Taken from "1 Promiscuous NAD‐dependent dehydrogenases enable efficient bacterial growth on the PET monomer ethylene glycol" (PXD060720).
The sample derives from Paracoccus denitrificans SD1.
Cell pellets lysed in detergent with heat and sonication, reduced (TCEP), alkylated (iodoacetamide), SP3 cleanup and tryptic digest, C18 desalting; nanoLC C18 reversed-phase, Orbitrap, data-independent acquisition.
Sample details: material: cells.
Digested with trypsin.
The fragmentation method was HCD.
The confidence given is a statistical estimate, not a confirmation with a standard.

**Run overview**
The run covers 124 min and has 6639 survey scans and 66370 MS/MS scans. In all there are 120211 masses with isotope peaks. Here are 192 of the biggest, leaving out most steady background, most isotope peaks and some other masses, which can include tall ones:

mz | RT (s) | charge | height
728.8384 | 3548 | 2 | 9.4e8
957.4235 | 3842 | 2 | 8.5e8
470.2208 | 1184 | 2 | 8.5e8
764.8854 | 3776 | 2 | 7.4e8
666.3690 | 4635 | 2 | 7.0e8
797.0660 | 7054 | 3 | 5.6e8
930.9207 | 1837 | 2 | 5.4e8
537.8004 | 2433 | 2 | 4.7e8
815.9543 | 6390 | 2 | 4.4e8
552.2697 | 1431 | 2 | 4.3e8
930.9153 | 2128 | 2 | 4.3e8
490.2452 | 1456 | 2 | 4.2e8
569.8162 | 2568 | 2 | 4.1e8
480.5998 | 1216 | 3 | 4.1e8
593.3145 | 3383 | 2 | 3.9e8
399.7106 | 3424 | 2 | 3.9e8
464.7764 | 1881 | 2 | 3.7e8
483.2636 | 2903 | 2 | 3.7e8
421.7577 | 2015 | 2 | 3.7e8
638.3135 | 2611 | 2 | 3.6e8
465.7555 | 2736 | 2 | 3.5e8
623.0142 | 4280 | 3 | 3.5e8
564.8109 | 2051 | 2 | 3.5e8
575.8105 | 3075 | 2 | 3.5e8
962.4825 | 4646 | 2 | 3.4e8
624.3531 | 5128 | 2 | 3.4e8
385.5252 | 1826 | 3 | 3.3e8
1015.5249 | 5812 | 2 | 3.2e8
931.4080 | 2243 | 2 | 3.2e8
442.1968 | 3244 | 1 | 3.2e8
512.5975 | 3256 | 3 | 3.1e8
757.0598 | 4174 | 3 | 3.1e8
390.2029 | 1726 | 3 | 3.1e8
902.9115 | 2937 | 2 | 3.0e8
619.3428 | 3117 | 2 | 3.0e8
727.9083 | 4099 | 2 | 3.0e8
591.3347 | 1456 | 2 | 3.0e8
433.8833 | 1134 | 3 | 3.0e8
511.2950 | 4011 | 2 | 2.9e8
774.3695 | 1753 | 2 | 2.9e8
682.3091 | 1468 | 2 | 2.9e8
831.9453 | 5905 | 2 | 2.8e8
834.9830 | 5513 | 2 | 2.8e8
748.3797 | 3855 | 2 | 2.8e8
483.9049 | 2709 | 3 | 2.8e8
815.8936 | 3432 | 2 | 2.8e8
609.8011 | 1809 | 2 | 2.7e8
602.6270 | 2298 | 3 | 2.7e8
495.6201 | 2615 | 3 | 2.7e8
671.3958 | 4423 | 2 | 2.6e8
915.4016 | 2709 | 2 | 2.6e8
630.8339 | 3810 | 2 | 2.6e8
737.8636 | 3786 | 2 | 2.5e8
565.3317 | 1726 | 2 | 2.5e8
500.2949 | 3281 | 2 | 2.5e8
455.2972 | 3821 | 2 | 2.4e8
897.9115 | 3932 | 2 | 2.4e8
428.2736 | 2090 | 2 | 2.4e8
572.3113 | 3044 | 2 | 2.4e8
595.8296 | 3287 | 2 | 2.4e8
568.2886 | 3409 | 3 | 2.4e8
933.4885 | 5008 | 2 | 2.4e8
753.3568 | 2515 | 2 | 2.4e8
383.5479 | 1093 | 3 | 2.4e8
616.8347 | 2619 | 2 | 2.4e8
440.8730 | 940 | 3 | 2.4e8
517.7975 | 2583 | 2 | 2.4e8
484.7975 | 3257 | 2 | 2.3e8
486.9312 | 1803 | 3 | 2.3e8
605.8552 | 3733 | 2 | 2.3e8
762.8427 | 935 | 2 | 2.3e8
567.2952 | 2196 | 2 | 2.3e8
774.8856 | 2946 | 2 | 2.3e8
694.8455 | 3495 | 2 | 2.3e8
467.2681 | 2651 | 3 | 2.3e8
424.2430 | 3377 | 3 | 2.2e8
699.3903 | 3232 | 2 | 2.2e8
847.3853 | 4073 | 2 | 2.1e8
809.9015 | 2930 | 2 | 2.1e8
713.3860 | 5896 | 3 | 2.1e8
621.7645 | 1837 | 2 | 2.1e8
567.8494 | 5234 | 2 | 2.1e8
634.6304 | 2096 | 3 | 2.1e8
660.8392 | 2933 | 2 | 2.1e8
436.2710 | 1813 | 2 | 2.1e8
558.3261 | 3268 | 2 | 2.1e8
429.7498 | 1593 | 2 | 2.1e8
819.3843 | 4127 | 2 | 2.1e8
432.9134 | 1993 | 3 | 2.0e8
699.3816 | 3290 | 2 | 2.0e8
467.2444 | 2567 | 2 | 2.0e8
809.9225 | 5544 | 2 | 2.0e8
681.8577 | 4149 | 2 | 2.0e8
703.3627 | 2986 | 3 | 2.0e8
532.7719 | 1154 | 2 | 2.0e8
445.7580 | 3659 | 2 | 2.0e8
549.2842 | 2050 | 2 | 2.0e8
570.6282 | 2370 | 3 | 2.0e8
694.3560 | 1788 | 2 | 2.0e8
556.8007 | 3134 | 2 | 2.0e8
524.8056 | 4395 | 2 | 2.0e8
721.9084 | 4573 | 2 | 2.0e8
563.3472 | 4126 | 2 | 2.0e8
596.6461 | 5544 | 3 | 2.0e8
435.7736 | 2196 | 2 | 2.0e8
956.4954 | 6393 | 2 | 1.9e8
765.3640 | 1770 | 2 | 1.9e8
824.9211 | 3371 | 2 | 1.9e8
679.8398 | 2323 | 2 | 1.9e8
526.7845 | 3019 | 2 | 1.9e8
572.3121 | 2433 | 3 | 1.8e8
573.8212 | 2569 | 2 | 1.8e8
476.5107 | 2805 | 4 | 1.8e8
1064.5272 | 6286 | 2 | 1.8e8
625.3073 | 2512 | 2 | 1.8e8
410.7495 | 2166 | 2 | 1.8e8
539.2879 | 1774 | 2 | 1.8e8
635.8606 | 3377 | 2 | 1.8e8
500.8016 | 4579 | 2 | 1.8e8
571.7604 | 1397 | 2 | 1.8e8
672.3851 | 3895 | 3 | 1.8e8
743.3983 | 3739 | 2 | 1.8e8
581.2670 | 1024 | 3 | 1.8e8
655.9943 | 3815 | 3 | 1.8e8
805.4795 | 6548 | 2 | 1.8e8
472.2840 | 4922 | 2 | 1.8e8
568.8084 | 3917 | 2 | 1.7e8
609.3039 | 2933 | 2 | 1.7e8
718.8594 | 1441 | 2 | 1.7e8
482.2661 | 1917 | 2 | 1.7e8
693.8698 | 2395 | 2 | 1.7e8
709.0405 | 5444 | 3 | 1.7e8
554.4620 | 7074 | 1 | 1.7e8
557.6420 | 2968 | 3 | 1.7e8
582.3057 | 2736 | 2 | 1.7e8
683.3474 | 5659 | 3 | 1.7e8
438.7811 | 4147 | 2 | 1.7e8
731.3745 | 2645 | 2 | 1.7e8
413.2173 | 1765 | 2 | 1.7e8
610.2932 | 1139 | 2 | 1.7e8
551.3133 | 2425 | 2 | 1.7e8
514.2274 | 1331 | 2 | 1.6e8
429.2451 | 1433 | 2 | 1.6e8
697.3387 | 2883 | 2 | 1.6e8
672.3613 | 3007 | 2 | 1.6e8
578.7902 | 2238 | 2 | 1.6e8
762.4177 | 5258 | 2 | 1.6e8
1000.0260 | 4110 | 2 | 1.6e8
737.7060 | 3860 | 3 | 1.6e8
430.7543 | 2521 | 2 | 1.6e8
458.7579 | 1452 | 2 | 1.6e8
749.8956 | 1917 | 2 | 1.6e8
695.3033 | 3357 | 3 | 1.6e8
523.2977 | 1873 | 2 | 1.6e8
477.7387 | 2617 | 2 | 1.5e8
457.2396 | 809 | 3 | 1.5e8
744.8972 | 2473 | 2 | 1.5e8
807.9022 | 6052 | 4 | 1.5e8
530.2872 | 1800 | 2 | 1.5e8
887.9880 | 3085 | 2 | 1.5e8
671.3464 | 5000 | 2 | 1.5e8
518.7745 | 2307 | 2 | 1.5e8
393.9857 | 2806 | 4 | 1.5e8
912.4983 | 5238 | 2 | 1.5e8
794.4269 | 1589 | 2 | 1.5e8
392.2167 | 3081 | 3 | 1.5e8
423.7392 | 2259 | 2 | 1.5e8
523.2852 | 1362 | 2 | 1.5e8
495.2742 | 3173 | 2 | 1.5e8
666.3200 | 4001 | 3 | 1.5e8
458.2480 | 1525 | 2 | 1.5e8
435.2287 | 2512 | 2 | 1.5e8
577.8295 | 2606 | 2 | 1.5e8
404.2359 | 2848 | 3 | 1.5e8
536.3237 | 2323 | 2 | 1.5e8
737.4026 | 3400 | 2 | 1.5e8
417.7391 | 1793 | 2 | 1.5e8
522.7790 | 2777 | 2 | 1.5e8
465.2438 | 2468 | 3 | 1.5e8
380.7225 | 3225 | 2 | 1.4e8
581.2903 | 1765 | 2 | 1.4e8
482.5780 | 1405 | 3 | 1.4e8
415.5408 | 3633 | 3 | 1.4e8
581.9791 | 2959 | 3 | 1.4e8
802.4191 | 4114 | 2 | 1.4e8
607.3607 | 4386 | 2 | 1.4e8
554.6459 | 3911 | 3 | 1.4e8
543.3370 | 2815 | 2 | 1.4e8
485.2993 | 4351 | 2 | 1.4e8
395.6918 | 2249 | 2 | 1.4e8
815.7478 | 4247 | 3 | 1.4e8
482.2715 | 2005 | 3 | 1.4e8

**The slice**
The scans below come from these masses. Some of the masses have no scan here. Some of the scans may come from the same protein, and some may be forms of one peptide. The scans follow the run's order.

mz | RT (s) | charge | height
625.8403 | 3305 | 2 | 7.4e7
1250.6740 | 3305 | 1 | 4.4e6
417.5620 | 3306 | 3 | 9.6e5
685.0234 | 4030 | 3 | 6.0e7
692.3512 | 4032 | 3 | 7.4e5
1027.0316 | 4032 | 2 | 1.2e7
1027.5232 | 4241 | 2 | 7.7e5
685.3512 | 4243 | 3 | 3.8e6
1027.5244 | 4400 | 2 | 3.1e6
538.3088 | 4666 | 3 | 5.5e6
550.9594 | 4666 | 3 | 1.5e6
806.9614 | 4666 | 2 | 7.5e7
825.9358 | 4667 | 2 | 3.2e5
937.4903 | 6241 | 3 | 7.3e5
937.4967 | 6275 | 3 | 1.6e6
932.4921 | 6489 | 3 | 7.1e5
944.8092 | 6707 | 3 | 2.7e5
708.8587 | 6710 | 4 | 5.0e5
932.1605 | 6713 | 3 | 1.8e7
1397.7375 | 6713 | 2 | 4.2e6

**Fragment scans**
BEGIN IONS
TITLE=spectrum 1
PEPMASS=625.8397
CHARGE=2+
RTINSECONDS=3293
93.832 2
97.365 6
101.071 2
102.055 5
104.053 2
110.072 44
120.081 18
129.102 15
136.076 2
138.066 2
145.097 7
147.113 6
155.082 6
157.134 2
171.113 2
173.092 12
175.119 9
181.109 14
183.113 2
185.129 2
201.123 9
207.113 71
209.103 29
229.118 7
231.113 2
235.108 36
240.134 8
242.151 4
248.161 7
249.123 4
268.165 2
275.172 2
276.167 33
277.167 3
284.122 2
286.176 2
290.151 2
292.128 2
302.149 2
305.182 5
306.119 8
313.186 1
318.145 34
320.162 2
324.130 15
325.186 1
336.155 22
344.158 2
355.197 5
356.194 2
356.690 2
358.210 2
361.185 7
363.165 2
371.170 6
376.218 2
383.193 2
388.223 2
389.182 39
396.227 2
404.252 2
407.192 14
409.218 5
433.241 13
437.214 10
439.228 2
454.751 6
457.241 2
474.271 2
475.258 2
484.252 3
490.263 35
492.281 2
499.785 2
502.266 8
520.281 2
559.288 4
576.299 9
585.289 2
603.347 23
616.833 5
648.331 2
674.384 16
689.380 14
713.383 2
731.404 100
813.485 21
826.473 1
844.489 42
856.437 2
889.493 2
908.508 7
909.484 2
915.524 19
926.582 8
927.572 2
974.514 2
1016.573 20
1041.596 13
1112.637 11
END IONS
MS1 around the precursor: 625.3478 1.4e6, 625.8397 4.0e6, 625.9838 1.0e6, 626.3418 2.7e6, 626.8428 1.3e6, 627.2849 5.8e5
Likeliest peptide: SFTALGALGGQTK (confidence 90%) or SFTALGAIGGQTK (confidence 5%)
Leucine and isoleucine cannot be told apart here.
Fragment annotation, taking the likeliest candidate:
101.07: Imm-Q
120.08: Imm-F
129.10: y1-H2O
145.10: int(TA-CO)
147.11: y1
155.08: int(TA-H2O)
157.13: int(AL-CO)
171.11: int(LG)
173.09: int(TA)
185.13: int(AL)
207.11: a2
231.11: int(FT-H2O)
235.11: b2
242.15: int(ALG)
248.16: y2
249.12: int(FT)
268.17: int(TAL-H2O)
286.18: int(TAL)
302.15: int(FTA-H2O)
313.19: int(ALGA)
318.15: b3-H2O
320.16: int(FTA)
336.16: b3
344.16: int(GGQT)
356.19: int(LGGQ)
358.21: y3-H2O
376.22: y3
389.18: b4-H2O
407.19: b4
433.24: y4
490.26: y5
492.28: a5
499.79: y11-H2O(2+)
502.27: b5-H2O
520.28: b5
559.29: b6-H2O
603.35: y6
616.83: prec-H2O(2+)
648.33: b7
674.38: y7
731.40: y8
826.47: y9-H2O
844.49: y9
915.52: y10
1016.57: y11

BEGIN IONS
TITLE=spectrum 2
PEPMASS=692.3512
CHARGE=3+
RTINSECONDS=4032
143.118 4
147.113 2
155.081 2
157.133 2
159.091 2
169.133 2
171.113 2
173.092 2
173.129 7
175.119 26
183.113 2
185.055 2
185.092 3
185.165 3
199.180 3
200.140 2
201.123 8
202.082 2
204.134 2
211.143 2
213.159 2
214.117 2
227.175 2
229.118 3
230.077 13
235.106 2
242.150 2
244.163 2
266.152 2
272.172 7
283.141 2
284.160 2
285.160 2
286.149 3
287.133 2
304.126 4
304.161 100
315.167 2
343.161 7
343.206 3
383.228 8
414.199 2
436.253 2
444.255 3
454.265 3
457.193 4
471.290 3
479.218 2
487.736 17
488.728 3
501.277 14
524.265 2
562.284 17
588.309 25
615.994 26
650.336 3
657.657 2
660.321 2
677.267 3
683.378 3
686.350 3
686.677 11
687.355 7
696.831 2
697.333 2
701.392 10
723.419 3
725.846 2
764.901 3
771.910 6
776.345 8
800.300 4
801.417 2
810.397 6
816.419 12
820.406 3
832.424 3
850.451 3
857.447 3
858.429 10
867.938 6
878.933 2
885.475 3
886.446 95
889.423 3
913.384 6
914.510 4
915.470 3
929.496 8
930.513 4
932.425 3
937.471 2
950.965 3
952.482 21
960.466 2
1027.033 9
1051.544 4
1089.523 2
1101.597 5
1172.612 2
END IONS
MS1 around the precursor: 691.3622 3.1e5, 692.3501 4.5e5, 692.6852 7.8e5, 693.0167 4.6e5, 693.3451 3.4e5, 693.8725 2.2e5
Likeliest peptide: not identified

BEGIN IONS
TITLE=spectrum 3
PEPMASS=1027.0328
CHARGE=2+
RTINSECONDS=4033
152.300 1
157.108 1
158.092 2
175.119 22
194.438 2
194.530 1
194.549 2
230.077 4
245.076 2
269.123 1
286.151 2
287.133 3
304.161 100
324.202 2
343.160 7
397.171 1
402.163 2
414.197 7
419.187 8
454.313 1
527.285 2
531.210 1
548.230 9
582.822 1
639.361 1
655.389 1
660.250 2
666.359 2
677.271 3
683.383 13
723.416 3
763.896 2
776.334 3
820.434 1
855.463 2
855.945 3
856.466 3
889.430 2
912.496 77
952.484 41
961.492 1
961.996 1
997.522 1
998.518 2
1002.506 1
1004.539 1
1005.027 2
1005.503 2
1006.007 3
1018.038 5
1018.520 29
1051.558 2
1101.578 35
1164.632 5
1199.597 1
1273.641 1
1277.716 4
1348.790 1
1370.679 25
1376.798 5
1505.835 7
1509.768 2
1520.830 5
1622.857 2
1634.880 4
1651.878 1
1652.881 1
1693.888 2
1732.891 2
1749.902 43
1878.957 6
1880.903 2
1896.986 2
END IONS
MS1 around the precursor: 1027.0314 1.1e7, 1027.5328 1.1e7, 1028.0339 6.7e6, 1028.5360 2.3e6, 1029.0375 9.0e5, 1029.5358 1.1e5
Likeliest peptide: NDIALRPGDVILVEEDER (confidence 99%)
Fragment annotation:
157.11: y1-H2O
158.09: y1-NH3
175.12: y1
230.08: b2
245.08: int(ED)
286.15: y2-H2O
287.13: y2-NH3
304.16: y2
343.16: b3
397.17: b4-NH3
402.16: y3-NH3
414.20: b4
419.19: y3
454.31: int(IALR)
527.29: b5
531.21: y4-NH3
548.23: y4
582.82: b11(2+)
639.36: b12(2+)
655.39: a6
660.25: y5-NH3
666.36: b6-NH3
677.27: y5
683.38: b6
763.90: y13(2+)
776.33: y6
820.43: y14(2+)
855.95: y15(2+)
889.43: y7
912.50: y16(2+)
952.48: b9
961.49: y17-NH3(2+)
962.00: y17-NH3(2+)+i
1002.51: y8
1018.04: prec-H2O(2+)
1018.52: prec-NH3(2+)
1051.56: b10
1101.58: y9
1164.63: b11
1199.60: y10-NH3
1273.64: y11
1277.72: b12
1348.79: a13
1370.68: y12
1376.80: b13
1505.84: b14
1509.77: y13-NH3
1622.86: y14-NH3
1634.88: b15
1693.89: y15-NH3
1732.89: b16-NH3
1749.90: b16
1878.96: b17

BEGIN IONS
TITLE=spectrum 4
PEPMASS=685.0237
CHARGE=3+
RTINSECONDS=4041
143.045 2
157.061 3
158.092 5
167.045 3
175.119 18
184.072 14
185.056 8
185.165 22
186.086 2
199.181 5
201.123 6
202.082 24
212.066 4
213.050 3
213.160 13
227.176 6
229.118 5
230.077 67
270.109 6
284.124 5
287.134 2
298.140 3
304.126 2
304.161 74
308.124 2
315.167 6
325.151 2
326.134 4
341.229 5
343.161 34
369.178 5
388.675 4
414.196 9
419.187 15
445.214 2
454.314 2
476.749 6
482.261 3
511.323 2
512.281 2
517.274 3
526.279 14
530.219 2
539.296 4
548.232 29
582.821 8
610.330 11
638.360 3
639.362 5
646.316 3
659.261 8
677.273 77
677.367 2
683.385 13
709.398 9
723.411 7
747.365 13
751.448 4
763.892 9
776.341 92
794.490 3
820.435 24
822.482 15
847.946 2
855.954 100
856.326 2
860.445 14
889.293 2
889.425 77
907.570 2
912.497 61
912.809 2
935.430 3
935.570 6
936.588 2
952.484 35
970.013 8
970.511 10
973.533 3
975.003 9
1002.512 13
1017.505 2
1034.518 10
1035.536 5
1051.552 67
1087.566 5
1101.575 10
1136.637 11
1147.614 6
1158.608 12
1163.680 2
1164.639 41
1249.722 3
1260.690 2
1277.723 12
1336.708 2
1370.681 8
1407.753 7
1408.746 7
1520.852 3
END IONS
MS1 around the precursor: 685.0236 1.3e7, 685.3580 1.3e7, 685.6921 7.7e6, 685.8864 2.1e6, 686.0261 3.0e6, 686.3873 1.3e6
The same neutral mass as scan 3, at another charge and at about the same time. Recurring here: that scan's y7, y8, y9, y12, y13(2+), y14(2+), y15(2+) and y16(2+).
Likeliest peptide: NDIALRPGDVILVEEDER (confidence 99%)
Fragment annotation:
158.09: y1-NH3
175.12: y1
199.18: int(IL-CO)
201.12: int(DI-CO)
202.08: a2
212.07: b2-H2O
213.05: b2-NH3
227.18: int(IL)
229.12: int(DI)
230.08: b2
270.11: int(PGD)
287.13: y2-NH3
304.16: y2
315.17: a3
325.15: b3-H2O
326.13: b3-NH3
341.23: int(ALR)
343.16: b3
369.18: int(PGDV)
388.68: y6(2+)
414.20: b4
419.19: y3
445.21: y7(2+)
454.31: int(IALR)
476.75: b9(2+)
482.26: int(PGDVI)
517.27: b10-H2O(2+)
526.28: b10(2+)
530.22: y4-H2O
548.23: y4
582.82: b11(2+)
639.36: b12(2+)
659.26: y5-H2O
677.27: y5
683.39: b6
763.89: y13(2+)
776.34: y6
820.44: y14(2+)
855.95: y15(2+)
889.43: y7
912.50: y16(2+)
952.48: b9
970.01: y17(2+)
970.51: y17(2+)+i
1002.51: y8
1034.52: b10-NH3
1051.55: b10
1101.58: y9
1136.64: a11
1147.61: b11-NH3
1164.64: b11
1249.72: a12
1260.69: b12-NH3
1277.72: b12
1370.68: y12
Probable co-eluting peptide: LVANLLTEAGVDR, charge 2, m/z 685.88; its peaks: b2 213.16, b5 511.32, y6 646.32, y7 747.37, y8 860.45, y9 973.53, y10 1087.57, y11 1158.61

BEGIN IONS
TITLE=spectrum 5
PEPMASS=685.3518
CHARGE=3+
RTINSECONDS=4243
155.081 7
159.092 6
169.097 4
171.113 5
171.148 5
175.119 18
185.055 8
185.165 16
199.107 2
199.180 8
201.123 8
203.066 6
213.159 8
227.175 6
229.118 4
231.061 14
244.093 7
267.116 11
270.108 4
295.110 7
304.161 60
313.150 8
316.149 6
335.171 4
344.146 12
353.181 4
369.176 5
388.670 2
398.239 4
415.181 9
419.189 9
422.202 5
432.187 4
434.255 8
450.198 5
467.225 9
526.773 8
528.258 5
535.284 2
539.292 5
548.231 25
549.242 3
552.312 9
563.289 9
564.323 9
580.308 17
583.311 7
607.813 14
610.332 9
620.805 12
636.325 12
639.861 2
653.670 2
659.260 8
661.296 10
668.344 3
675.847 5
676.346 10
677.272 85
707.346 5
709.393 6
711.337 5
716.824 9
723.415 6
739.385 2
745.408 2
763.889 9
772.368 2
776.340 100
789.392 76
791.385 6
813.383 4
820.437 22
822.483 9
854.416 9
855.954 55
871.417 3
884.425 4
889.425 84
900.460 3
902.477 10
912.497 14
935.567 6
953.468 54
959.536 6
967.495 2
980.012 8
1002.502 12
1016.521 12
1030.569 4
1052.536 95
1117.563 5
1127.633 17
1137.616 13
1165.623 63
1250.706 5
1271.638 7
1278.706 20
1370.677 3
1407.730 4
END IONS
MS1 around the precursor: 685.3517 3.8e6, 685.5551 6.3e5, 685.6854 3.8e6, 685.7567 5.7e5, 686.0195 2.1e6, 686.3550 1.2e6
Compared with scan 3, this peptide measures about 0.98 Da heavier. Shared peaks include scan 3's y6, y7, y8, y12, y13(2+), y14(2+), y15(2+) and y16(2+). Shifted by that mass: that scan's b2 to 231.06, b3 to 344.15, b4 to 415.18, b5 to 528.26, b9 to 953.47.
Likeliest peptide: N[Deamidated]DIALRPGDVILVEEDER (confidence 98%)
Fragment annotation:
155.08: int(PG)
175.12: y1
185.17: int(VI-CO)
199.18: int(IL-CO)
201.12: int(DI-CO)
203.07: a2
213.16: int(VI)
227.18: int(IL)
229.12: int(DI)
231.06: b2
270.11: int(PGD)
304.16: y2
316.15: a3
344.15: b3
369.18: int(PGDV)
388.67: y6(2+)
415.18: b4
419.19: y3
526.77: b10(2+)
528.26: b5
548.23: y4
583.31: b11(2+)
639.86: b12(2+)
659.26: y5-H2O
677.27: y5
745.41: b14-NH3(2+)
763.89: y13(2+)
776.34: y6
820.44: y14(2+)
855.95: y15(2+)
871.42: y7-H2O
889.43: y7
912.50: y16(2+)
953.47: b9
1002.50: y8
1052.54: b10
1165.62: b11
1250.71: a12
1278.71: b12
1370.68: y12

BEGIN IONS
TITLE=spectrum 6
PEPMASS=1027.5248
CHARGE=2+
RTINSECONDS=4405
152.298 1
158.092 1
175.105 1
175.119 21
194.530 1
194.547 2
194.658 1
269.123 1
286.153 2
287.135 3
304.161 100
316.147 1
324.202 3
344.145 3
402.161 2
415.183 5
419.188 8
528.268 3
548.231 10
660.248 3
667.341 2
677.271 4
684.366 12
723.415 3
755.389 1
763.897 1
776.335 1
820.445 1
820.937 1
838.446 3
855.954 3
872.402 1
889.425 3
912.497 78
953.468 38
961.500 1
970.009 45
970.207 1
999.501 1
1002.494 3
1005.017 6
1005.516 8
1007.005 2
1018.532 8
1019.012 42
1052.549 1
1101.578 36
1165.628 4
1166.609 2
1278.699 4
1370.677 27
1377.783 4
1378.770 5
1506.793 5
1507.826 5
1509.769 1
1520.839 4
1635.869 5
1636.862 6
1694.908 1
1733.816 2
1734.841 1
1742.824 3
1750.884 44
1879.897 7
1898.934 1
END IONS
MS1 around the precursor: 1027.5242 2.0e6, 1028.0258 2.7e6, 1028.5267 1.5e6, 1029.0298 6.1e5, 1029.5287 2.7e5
The same neutral mass as scan 5, in a different charge state, but 3 min later. The peaks in common include that scan's y6, y7, y8, y12, y13(2+), y14(2+), y15(2+) and y16(2+).
Likeliest peptide: N[Deamidated]DIALRPGDVILVEEDER (confidence 99%)
Fragment annotation:
158.09: y1-NH3
175.12: y1
286.15: y2-H2O
287.14: y2-NH3
304.16: y2
316.15: a3
344.15: b3
402.16: y3-NH3
415.18: b4
419.19: y3
528.27: b5
548.23: y4
660.25: y5-NH3
667.34: b6-NH3
677.27: y5
684.37: b6
755.39: y13-NH3(2+)
763.90: y13(2+)
776.34: y6
820.45: y14(2+)
838.45: b8
855.95: y15(2+)
872.40: y7-NH3
889.43: y7
912.50: y16(2+)
953.47: b9
961.50: y17-NH3(2+)
970.01: y17(2+)
1002.49: y8
1018.53: prec-H2O(2+)
1019.01: prec-NH3(2+)
1052.55: b10
1101.58: y9
1165.63: b11
1278.70: b12
1370.68: y12
1377.78: b13
1506.79: b14
1509.77: y13-NH3
1635.87: b15
1636.86: b15+i
1750.88: b16
1879.90: b17

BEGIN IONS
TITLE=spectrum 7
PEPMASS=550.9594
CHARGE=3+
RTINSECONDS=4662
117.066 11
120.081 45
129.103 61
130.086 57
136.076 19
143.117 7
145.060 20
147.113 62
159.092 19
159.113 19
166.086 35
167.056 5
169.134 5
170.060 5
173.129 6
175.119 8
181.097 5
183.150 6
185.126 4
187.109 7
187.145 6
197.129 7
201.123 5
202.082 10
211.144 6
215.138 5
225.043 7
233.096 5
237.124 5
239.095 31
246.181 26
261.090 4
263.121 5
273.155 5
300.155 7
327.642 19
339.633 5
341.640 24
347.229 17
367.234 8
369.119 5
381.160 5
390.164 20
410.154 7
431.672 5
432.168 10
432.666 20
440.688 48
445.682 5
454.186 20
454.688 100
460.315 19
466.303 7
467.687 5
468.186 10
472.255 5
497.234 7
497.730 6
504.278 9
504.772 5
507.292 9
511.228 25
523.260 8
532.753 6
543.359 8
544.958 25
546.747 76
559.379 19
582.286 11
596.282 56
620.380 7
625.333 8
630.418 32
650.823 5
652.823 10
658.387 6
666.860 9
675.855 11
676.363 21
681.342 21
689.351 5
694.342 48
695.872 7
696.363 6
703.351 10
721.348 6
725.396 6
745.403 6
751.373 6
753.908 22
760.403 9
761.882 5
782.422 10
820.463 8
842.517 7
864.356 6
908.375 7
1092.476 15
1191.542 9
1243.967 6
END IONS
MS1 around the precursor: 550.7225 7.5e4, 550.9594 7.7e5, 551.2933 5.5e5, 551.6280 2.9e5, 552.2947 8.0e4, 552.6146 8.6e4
Likeliest peptide: SGGVTIEPEIAVITVK plus a calcium ion in place of two protons (+37.947 Da), site not determined (confidence 90%)
Fragment annotation:
117.07: a2
129.10: y1-H2O
130.09: y1-NH3
145.06: b2
147.11: y1
202.08: b3
246.18: y2
347.23: y3
460.32: y4
544.96: prec-H2O(3+)
559.38: y5
625.33: y11(2+)
630.42: y6
666.86: y12-H2O(2+)
675.86: y12(2+)
725.40: y13(2+)
745.40: y14-NH3(2+)
753.91: y14(2+)
782.42: y15(2+)
908.38: b9
1092.48: b11
1191.54: b12

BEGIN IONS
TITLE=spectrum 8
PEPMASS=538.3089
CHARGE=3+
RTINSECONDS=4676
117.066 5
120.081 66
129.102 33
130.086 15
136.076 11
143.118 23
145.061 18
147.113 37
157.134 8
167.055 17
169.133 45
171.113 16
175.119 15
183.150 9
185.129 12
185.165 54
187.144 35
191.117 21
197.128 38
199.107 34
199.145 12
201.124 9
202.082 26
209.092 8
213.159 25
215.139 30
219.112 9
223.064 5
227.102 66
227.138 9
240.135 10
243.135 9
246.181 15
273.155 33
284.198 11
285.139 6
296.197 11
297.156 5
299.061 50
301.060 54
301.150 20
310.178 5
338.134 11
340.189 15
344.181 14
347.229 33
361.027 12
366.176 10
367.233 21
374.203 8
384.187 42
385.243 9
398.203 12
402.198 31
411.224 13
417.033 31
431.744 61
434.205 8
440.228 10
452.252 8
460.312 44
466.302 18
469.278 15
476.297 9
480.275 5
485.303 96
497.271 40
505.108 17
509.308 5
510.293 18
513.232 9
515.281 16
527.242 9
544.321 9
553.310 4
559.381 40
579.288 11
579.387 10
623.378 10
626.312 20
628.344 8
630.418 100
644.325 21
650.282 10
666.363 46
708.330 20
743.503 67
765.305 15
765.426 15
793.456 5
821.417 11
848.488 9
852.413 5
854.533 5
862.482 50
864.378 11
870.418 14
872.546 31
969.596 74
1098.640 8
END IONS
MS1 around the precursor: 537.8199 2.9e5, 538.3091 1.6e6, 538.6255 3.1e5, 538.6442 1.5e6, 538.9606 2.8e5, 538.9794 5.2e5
Against scan 7, this peptide measures about 37.95 Da lighter. Recurring here: that scan's b2, b3, y1, y2, y3, y4, y5 and y6. Moved by the same mass: scan 7's b9 to 870.42.
Likeliest peptide: SGGVTIEPEIAVITVK (confidence 99%)
Fragment annotation:
117.07: a2
129.10: y1-H2O
130.09: y1-NH3
145.06: b2
147.11: y1
202.08: b3
246.18: y2
273.16: a4
284.20: int(IAV)
301.15: b4
340.19: int(IEP)
344.18: int(TIE)
347.23: y3
374.20: a5
384.19: b5-H2O
385.24: int(AVIT)
402.20: b5
411.22: int(PEIA)
460.31: y4
476.30: y9-H2O(2+)
485.30: y9(2+)
497.27: b6-H2O
510.29: int(PEIAV)
515.28: b6
559.38: y5
623.38: int(PEIAVI)
626.31: b7-H2O
630.42: y6
644.33: b7
743.50: y7
852.41: b9-H2O
854.53: y8-H2O
870.42: b9
872.55: y8
969.60: y9
1098.64: y10

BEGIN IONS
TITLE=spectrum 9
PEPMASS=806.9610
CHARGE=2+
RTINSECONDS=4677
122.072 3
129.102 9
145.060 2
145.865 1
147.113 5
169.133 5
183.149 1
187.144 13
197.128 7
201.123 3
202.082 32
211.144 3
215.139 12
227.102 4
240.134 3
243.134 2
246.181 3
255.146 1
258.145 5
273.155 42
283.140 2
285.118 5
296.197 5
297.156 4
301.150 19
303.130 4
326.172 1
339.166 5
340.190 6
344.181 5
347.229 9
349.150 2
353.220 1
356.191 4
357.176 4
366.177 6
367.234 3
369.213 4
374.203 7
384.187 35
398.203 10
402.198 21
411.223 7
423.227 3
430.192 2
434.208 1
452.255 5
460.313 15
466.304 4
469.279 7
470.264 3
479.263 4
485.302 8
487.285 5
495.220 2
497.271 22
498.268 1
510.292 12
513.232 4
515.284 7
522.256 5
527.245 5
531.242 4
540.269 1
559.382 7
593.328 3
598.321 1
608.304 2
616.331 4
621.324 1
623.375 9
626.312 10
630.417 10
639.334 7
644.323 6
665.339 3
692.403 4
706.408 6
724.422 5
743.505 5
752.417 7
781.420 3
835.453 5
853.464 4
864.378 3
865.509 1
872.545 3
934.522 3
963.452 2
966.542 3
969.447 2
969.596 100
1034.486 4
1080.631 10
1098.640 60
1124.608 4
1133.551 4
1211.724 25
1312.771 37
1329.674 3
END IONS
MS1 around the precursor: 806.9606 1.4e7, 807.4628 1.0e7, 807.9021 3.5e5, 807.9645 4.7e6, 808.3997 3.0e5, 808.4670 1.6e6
The same neutral mass as scan 8, at another charge and at about the same time. The peaks in common include that scan's y4, y5, y6, y7, y8, y9, y9(2+) and y10.
Likeliest peptide: SGGVTIEPEIAVITVK (confidence 99%)
Fragment annotation:
129.10: y1-H2O
145.06: b2
147.11: y1
187.14: int(TI-CO)
197.13: int(TI-H2O)
201.12: int(VT)
202.08: b3
215.14: int(TI)
227.10: int(EP)
240.13: int(GVT-H2O)
243.13: int(IE)
246.18: y2
258.15: int(GVT)
273.16: a4
283.14: b4-H2O
301.15: b4
326.17: int(TIE-H2O)
344.18: int(TIE)
347.23: y3
374.20: a5
384.19: b5-H2O
402.20: b5
411.22: int(PEIA)
460.31: y4
485.30: y9(2+)
487.29: a6
497.27: b6-H2O
510.29: int(PEIAV)
515.28: b6
559.38: y5
616.33: a7
623.38: int(PEIAVI)
626.31: b7-H2O
630.42: y6
644.32: b7
743.51: y7
872.55: y8
969.60: y9
1080.63: y10-H2O
1098.64: y10
1211.72: y11
1312.77: y12

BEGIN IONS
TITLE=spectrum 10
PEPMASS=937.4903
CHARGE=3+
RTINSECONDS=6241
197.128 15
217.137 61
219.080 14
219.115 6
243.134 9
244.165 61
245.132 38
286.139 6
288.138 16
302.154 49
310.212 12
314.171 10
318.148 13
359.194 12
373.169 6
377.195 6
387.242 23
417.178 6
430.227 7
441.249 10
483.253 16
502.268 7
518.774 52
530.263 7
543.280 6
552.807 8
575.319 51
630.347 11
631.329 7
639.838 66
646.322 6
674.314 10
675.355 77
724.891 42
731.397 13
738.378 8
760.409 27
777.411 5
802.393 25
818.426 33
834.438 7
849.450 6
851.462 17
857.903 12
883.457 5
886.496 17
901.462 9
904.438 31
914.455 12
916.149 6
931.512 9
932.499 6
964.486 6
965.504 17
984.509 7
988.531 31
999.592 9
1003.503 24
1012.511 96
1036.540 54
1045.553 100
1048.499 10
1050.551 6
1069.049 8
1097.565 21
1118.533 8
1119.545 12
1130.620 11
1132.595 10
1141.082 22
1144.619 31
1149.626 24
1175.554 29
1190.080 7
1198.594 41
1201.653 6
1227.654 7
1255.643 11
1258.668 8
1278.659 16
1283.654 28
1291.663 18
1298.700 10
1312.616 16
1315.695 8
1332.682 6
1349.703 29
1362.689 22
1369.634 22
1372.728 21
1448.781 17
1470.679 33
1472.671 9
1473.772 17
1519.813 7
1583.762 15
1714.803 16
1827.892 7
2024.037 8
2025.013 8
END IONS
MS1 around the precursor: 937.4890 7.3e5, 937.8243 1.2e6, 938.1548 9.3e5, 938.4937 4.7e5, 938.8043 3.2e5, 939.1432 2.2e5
Likeliest peptide: VPLGNEQINAIEAVAM[Oxidation]VGGLSTSLADPK (confidence 85%) or PVLGNEQINAIEAVAM[Oxidation]VGGLSTSLADPK (confidence 15%)
These differ by one swap of neighbours.
Fragment annotation, taking the likeliest candidate:
197.13: b2
244.17: y2
310.21: b3
314.17: int(AIE)
318.15: int(VAM[Oxidation])
359.19: y3
430.23: y4
630.35: y6
731.40: y7
738.38: b7
818.43: y8
834.44: b8-NH3
851.46: b8
931.51: y9
965.50: b9
988.53: y10
1036.54: b10
1045.55: y11
1132.60: b11-NH3
1144.62: y12
1149.63: b11
1227.65: y13-CH4SO
1278.66: b12
1291.66: y13
1298.70: y14-CH4SO
1332.68: b13-NH3
1349.70: b13
1362.69: y14
1448.78: b14
1519.81: b15
Probable co-eluting peptide: GVMLTGGGAMLGELDLALR, charge 2, m/z 937.50; its peaks: b3 288.14, b5 502.27, y8 886.50, y10 1130.62, y11 1201.65, y13 1315.70, y14 1372.73, y15 1473.77

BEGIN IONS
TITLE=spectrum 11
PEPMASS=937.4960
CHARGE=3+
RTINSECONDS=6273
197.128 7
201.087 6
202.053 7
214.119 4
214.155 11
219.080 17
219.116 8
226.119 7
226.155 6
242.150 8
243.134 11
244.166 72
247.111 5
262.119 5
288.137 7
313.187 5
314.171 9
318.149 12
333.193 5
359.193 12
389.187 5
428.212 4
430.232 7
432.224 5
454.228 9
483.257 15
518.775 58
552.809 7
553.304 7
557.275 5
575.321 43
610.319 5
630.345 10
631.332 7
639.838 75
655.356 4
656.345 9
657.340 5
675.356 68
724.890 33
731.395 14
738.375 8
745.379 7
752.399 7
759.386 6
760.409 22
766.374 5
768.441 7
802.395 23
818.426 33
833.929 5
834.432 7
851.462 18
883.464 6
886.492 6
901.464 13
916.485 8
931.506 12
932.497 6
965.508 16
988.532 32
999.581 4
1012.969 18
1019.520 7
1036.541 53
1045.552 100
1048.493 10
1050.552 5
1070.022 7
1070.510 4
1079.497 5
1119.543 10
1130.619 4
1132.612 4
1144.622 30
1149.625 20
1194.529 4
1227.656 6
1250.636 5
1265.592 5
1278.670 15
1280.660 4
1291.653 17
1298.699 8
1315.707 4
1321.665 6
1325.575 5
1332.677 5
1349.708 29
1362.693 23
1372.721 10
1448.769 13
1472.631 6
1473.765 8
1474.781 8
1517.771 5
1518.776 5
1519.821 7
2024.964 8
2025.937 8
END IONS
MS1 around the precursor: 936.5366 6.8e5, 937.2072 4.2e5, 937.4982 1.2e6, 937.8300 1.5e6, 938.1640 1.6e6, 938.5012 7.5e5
The same precursor as scan 10. Shared peaks include that scan's y7, y8, y9, y10, y11, y12, y13 and y14.
Likeliest peptide: VPLGNEQINAIEAVAM[Oxidation]VGGLSTSLADPK (confidence 65%) or PVLGNEQINAIEAVAM[Oxidation]VGGLSTSLADPK (confidence 25%)
These differ by one swap of neighbours.
Fragment annotation, taking the likeliest candidate:
197.13: b2
201.09: int(EA)
214.12: int(VGG)
219.08: int(AM[Oxidation])
219.12: int(M[Oxidation]V-CO)
226.16: y2-H2O
243.13: int(IE)
244.17: y2
247.11: int(M[Oxidation]V)
314.17: int(AIE)
318.15: int(VAM[Oxidation])
359.19: y3
389.19: int(AVAM[Oxidation])
428.21: int(NAIE)
430.23: y4
610.32: b6
630.35: y6
731.40: y7
738.38: b7
818.43: y8
834.43: b8-NH3
851.46: b8
931.51: y9
965.51: b9
988.53: y10
1019.52: b10-NH3
1036.54: b10
1045.55: y11
1144.62: y12
1149.63: b11
1227.66: y13-CH4SO
1278.67: b12
1291.65: y13
1298.70: y14-CH4SO
1332.68: b13-NH3
1349.71: b13
1362.69: y14
1448.77: b14
1519.82: b15
Probable co-eluting peptide: QIAFNVIPQIDVFMDSGDTKEEWK, charge 3, m/z 937.46; its peaks: b2 242.15, b3 313.19, y2 333.19, y9 1079.50, y10 1194.53, y11 1325.58, y12 1472.63

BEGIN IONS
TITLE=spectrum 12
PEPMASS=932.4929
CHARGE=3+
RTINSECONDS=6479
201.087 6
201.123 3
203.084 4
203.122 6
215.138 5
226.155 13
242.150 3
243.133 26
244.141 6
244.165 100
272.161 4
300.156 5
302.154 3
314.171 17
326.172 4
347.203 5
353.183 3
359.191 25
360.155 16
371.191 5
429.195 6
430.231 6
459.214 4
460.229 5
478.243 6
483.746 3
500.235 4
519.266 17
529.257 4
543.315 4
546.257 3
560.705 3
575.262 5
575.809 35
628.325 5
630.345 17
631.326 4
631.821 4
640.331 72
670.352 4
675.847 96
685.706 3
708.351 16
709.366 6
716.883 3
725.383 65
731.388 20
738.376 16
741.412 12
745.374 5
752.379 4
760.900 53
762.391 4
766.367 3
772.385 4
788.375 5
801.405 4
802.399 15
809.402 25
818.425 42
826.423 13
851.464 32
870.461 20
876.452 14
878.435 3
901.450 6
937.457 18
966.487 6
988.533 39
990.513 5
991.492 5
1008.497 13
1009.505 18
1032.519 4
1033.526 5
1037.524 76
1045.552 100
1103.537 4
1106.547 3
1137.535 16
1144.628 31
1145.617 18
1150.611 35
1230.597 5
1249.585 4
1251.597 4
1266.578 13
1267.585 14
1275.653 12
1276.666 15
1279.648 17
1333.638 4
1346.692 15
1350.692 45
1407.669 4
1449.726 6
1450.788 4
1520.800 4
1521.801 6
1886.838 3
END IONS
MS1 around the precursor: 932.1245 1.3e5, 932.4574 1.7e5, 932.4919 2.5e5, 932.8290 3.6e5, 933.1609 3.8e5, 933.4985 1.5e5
Compared with scan 10, the neutral mass is about 14.99 Da lighter. Shared peaks include scan 10's y3, y4, y6, y7, y8, y10, y11 and y12.
Likeliest peptide: VPLGNEQIN[Deamidated]AIEAVAMVGGLSTSLADPK (confidence 70%) or PVLGNEQIN[Deamidated]AIEAVAMVGGLSTSLADPK (confidence 20%)
These differ by one swap of neighbours.
Fragment annotation, taking the likeliest candidate:
201.09: int(EA)
201.12: int(LS)
203.08: int(AM)
215.14: int(IE-CO)
226.16: y2-H2O
242.15: int(QI)
243.13: int(IE)
244.17: y2
272.16: y5(2+)
300.16: int(IN[Deamidated]A)
302.15: int(VAM)
314.17: int(AIE)
353.18: int(EQI-H2O)
359.19: y3
371.19: int(EQI)
429.20: int(N[Deamidated]AIE)
430.23: y4
543.32: y5
630.35: y6
731.39: y7
738.38: b7
801.41: y8-NH3
818.43: y8
851.46: b8
966.49: b9
988.53: y10
1037.52: b10
1045.55: y11
1144.63: y12
1150.61: b11
1275.65: y13
1276.67: y13+i
1279.65: b12
1346.69: y14
1350.69: b13
1520.80: b15
1521.80: b15+i

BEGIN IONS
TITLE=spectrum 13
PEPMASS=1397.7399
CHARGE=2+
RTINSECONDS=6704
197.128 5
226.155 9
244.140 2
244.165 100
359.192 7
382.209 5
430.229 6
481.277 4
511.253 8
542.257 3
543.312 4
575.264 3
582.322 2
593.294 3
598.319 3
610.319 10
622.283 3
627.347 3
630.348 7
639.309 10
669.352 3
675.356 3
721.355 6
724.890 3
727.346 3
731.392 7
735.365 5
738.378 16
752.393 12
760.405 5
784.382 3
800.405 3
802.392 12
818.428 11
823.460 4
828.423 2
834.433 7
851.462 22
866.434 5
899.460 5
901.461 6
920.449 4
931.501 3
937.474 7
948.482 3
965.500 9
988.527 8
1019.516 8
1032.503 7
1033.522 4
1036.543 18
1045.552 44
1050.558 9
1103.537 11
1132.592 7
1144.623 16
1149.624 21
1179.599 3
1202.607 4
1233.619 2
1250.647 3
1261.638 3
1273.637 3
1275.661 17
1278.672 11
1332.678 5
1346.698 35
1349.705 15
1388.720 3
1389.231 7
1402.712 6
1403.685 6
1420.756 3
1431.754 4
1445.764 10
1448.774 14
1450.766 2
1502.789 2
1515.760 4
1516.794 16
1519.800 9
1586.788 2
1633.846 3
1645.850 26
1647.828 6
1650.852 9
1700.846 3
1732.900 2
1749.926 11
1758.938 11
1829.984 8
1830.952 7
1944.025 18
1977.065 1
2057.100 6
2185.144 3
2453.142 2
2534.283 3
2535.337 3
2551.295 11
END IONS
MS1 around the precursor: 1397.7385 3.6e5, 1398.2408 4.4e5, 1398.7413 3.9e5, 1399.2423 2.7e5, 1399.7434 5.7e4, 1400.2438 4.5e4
Against scan 10, the neutral mass is about 15.98 Da lighter. Recurring here: that scan's y4, y6, y7, y8, y9, y10, y11 and y12. Moved by the same mass: scan 10's y13 to 1275.66, y14 to 1346.70.
Likeliest peptide: VPLGNEQINAIEAVAMVGGLSTSLADPK (confidence 80%) or PVLGNEQINAIEAVAMVGGLSTSLADPK (confidence 20%)
These differ by one swap of neighbours.
Fragment annotation, taking the likeliest candidate:
197.13: b2
226.16: y2-H2O
244.17: y2
359.19: y3
382.21: int(PLGN)
430.23: y4
481.28: b5
511.25: int(PLGNE)
543.31: y5
582.32: a6
593.29: b6-NH3
610.32: b6
630.35: y6
639.31: int(PLGNEQ)
721.36: b7-NH3
731.39: y7
738.38: b7
800.41: y8-H2O
818.43: y8
834.43: b8-NH3
851.46: b8
931.50: y9
948.48: b9-NH3
965.50: b9
988.53: y10
1019.52: b10-NH3
1036.54: b10
1045.55: y11
1132.59: b11-NH3
1144.62: y12
1149.62: b11
1261.64: b12-NH3
1275.66: y13
1278.67: b12
1332.68: b13-NH3
1346.70: y14
1349.71: b13
1388.72: prec-H2O(2+)
1389.23: prec-NH3(2+)
1431.75: b14-NH3
1445.76: y15
1448.77: b14
1502.79: b15-NH3
1516.79: y16
1519.80: b15
1633.85: b16-NH3
1645.85: y17
1650.85: b16
1732.90: b17-NH3
1749.93: b17
1758.94: y18
1829.98: y19
1944.03: y20
1977.07: b20
2057.10: y21
2185.14: y22
2534.28: b26-NH3
2551.30: b26

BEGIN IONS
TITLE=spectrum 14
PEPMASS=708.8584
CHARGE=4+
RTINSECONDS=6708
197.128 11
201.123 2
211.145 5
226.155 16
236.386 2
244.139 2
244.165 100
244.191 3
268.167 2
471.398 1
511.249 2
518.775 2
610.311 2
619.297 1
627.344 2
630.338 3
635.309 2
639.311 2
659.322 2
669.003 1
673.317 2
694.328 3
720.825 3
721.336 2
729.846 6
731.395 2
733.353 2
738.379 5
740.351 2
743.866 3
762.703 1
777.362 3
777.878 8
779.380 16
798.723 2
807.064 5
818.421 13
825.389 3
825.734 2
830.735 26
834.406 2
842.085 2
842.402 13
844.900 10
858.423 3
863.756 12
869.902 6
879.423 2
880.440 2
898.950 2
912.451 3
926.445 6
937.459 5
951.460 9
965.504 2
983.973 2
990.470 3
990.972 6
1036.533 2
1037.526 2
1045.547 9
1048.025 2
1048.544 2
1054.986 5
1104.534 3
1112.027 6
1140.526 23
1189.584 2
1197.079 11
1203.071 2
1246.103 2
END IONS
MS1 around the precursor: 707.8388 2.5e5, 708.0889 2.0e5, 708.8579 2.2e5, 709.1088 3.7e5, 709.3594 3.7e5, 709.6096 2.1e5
Likeliest peptide: VPLGNEQINAIEAVAMVGGLSTSLADPK with a calcium ion in place of two protons (+37.947 Da); the site is not settled (confidence 40%)
Fragment annotation:
197.13: b2
226.16: y2-H2O
244.17: y2
268.17: int(PLG)
511.25: int(PLGNE)
610.31: b6
630.34: y6
639.31: int(PLGNEQ)
731.40: y7
738.38: b7
818.42: y8
842.40: y17(2+)
898.95: y18(2+)
965.50: b9
1036.53: b10
1045.55: y11
1048.03: y21(2+)

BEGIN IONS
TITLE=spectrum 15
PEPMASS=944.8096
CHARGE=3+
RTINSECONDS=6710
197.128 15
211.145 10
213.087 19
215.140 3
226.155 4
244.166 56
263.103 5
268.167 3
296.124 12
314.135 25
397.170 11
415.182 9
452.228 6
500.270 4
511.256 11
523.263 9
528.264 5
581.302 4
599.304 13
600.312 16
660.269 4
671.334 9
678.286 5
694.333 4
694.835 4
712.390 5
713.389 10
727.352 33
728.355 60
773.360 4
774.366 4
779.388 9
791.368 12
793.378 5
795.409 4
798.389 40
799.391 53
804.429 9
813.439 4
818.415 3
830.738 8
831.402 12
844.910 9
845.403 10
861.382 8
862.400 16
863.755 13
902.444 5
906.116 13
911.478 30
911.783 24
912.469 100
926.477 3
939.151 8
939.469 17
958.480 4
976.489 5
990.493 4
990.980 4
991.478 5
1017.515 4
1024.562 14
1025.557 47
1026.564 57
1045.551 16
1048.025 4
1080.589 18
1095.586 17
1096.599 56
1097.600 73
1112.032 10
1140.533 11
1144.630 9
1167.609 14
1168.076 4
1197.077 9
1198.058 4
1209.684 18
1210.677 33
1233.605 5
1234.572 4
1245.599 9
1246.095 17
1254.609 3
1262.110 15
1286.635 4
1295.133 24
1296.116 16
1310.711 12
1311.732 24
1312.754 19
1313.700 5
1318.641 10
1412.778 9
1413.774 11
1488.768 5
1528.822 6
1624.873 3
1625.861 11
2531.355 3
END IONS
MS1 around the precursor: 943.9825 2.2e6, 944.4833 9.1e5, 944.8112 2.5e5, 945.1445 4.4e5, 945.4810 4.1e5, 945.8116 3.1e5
Likeliest peptide: VPLGNEQINAIEAVAMVGGLSTSLADPK + a calcium ion in place of two protons (+37.947 Da) (site open) (confidence 40%)
Fragment annotation:
197.13: b2
226.16: y2-H2O
244.17: y2
713.39: y7-H2O
818.42: y8
911.78: y27(3+)
939.15: prec-NH3(3+)
991.48: y20(2+)
1045.55: y11
1048.03: y21(2+)
1112.03: y22(2+)
1144.63: y12
1168.08: y23-NH3(2+)
1233.61: y24(2+)
1262.11: y25(2+)
1318.64: y26(2+)

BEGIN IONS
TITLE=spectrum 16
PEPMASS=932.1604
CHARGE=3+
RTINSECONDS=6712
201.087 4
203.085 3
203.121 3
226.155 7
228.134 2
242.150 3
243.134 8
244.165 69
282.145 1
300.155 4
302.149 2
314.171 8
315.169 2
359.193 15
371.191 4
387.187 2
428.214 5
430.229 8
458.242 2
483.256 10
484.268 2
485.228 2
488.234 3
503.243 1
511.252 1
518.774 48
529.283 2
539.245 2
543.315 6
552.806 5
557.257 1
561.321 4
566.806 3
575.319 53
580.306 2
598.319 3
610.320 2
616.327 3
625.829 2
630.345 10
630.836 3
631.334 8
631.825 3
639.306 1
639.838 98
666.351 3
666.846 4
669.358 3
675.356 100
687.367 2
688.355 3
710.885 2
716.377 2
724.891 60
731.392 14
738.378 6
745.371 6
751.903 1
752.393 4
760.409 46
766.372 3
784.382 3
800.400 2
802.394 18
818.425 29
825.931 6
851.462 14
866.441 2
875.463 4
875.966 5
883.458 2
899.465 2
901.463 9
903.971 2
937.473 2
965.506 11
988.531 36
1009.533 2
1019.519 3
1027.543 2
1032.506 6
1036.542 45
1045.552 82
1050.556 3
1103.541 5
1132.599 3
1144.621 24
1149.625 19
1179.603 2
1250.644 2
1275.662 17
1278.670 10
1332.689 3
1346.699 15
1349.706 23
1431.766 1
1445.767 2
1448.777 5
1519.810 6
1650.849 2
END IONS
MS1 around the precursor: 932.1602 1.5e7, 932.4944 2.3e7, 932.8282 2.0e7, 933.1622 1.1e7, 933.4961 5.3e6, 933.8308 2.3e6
Against scan 10, the neutral mass is about 15.99 Da lighter. The peaks in common include scan 10's y3, y4, y6, y7, y8, y10, y11 and y12. Shifted by that mass: scan 10's y13 to 1275.66, y14 to 1346.70.
Likeliest peptide: VPLGNEQINAIEAVAMVGGLSTSLADPK (confidence 55%) or PVLGNEQINAIEAVAMVGGLSTSLADPK (confidence 45%)
These differ by one swap of neighbours.
Fragment annotation, taking the likeliest candidate:
201.09: int(EA)
203.09: int(AM)
226.16: y2-H2O
228.13: int(IN)
242.15: int(QI)
243.13: int(IE)
244.17: y2
282.15: int(EAV-H2O)
300.16: int(EAV)
314.17: int(AIE)
359.19: y3
371.19: int(EQI)
387.19: int(SLAD)
428.21: int(NAIE)
430.23: y4
511.25: int(PLGNE)
543.32: y5
610.32: b6
630.35: y6
639.31: int(PLGNEQ)
731.39: y7
738.38: b7
818.43: y8
851.46: b8
965.51: b9
988.53: y10
1019.52: b10-NH3
1027.54: y11-H2O
1036.54: b10
1045.55: y11
1132.60: b11-NH3
1144.62: y12
1149.63: b11
1275.66: y13
1278.67: b12
1332.69: b13-NH3
1346.70: y14
1349.71: b13
1445.77: y15
1448.78: b14
1519.81: b15
1650.85: b16

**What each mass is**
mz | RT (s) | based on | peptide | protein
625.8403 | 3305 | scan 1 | SFTALGALGGQTK | Polysaccharide export protein (A1B2B5)
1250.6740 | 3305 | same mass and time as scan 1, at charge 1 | SFTALGALGGQTK | Polysaccharide export protein (A1B2B5)
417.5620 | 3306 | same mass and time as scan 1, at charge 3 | SFTALGALGGQTK | Polysaccharide export protein (A1B2B5)
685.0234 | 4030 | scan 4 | NDIALRPGDVILVEEDER | Polysaccharide export protein (A1B2B5)
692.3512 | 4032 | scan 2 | unlabelled | -
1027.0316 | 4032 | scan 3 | NDIALRPGDVILVEEDER | Polysaccharide export protein (A1B2B5)
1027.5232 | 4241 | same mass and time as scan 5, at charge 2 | N[Deamidated]DIALRPGDVILVEEDER | Polysaccharide export protein (A1B2B5)
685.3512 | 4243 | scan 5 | N[Deamidated]DIALRPGDVILVEEDER | Polysaccharide export protein (A1B2B5)
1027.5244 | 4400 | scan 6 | N[Deamidated]DIALRPGDVILVEEDER | Polysaccharide export protein (A1B2B5)
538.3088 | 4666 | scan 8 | SGGVTIEPEIAVITVK | Polysaccharide export protein (A1B2B5)
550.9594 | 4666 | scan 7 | SGGVTIEPEIAVITVK, carrying a calcium ion in place of two protons (+37.947 Da) at an undetermined site | Polysaccharide export protein (A1B2B5)
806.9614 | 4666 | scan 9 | SGGVTIEPEIAVITVK | Polysaccharide export protein (A1B2B5)
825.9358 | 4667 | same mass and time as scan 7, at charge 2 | SGGVTIEPEIAVITVK, carrying a calcium ion in place of two protons (+37.947 Da) at an undetermined site | Polysaccharide export protein (A1B2B5)
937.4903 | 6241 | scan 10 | VPLGNEQINAIEAVAM[Oxidation]VGGLSTSLADPK | Polysaccharide export protein (A1B2B5)
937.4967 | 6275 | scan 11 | VPLGNEQINAIEAVAM[Oxidation]VGGLSTSLADPK (uncertain) | Polysaccharide export protein (A1B2B5), if the peptide is right
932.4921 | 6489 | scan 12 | VPLGNEQIN[Deamidated]AIEAVAMVGGLSTSLADPK (uncertain) | Polysaccharide export protein (A1B2B5), if the peptide is right
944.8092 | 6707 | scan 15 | VPLGNEQINAIEAVAMVGGLSTSLADPK with a calcium ion in place of two protons (+37.947 Da) (unlocalised) (only a guess) | Polysaccharide export protein (A1B2B5), if the peptide is right
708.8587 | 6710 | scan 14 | VPLGNEQINAIEAVAMVGGLSTSLADPK plus a calcium ion in place of two protons (+37.947 Da), site not determined (only a guess) | Polysaccharide export protein (A1B2B5), if the peptide is right
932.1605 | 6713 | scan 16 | VPLGNEQINAIEAVAMVGGLSTSLADPK (uncertain) | Polysaccharide export protein (A1B2B5), if the peptide is right
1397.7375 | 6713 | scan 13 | VPLGNEQINAIEAVAMVGGLSTSLADPK (uncertain) | Polysaccharide export protein (A1B2B5), if the peptide is right

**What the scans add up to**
- Scans 1, 3, 4, 5, 6, 7, 8, 9 and 10: 4 peptides of Polysaccharide export protein (Pden_1559, A1B2B5). These scans cover residues 214-229 and 248-306 of its 392 residues. Scans 11, 12, 13, 14, 15 and 16 may belong here too.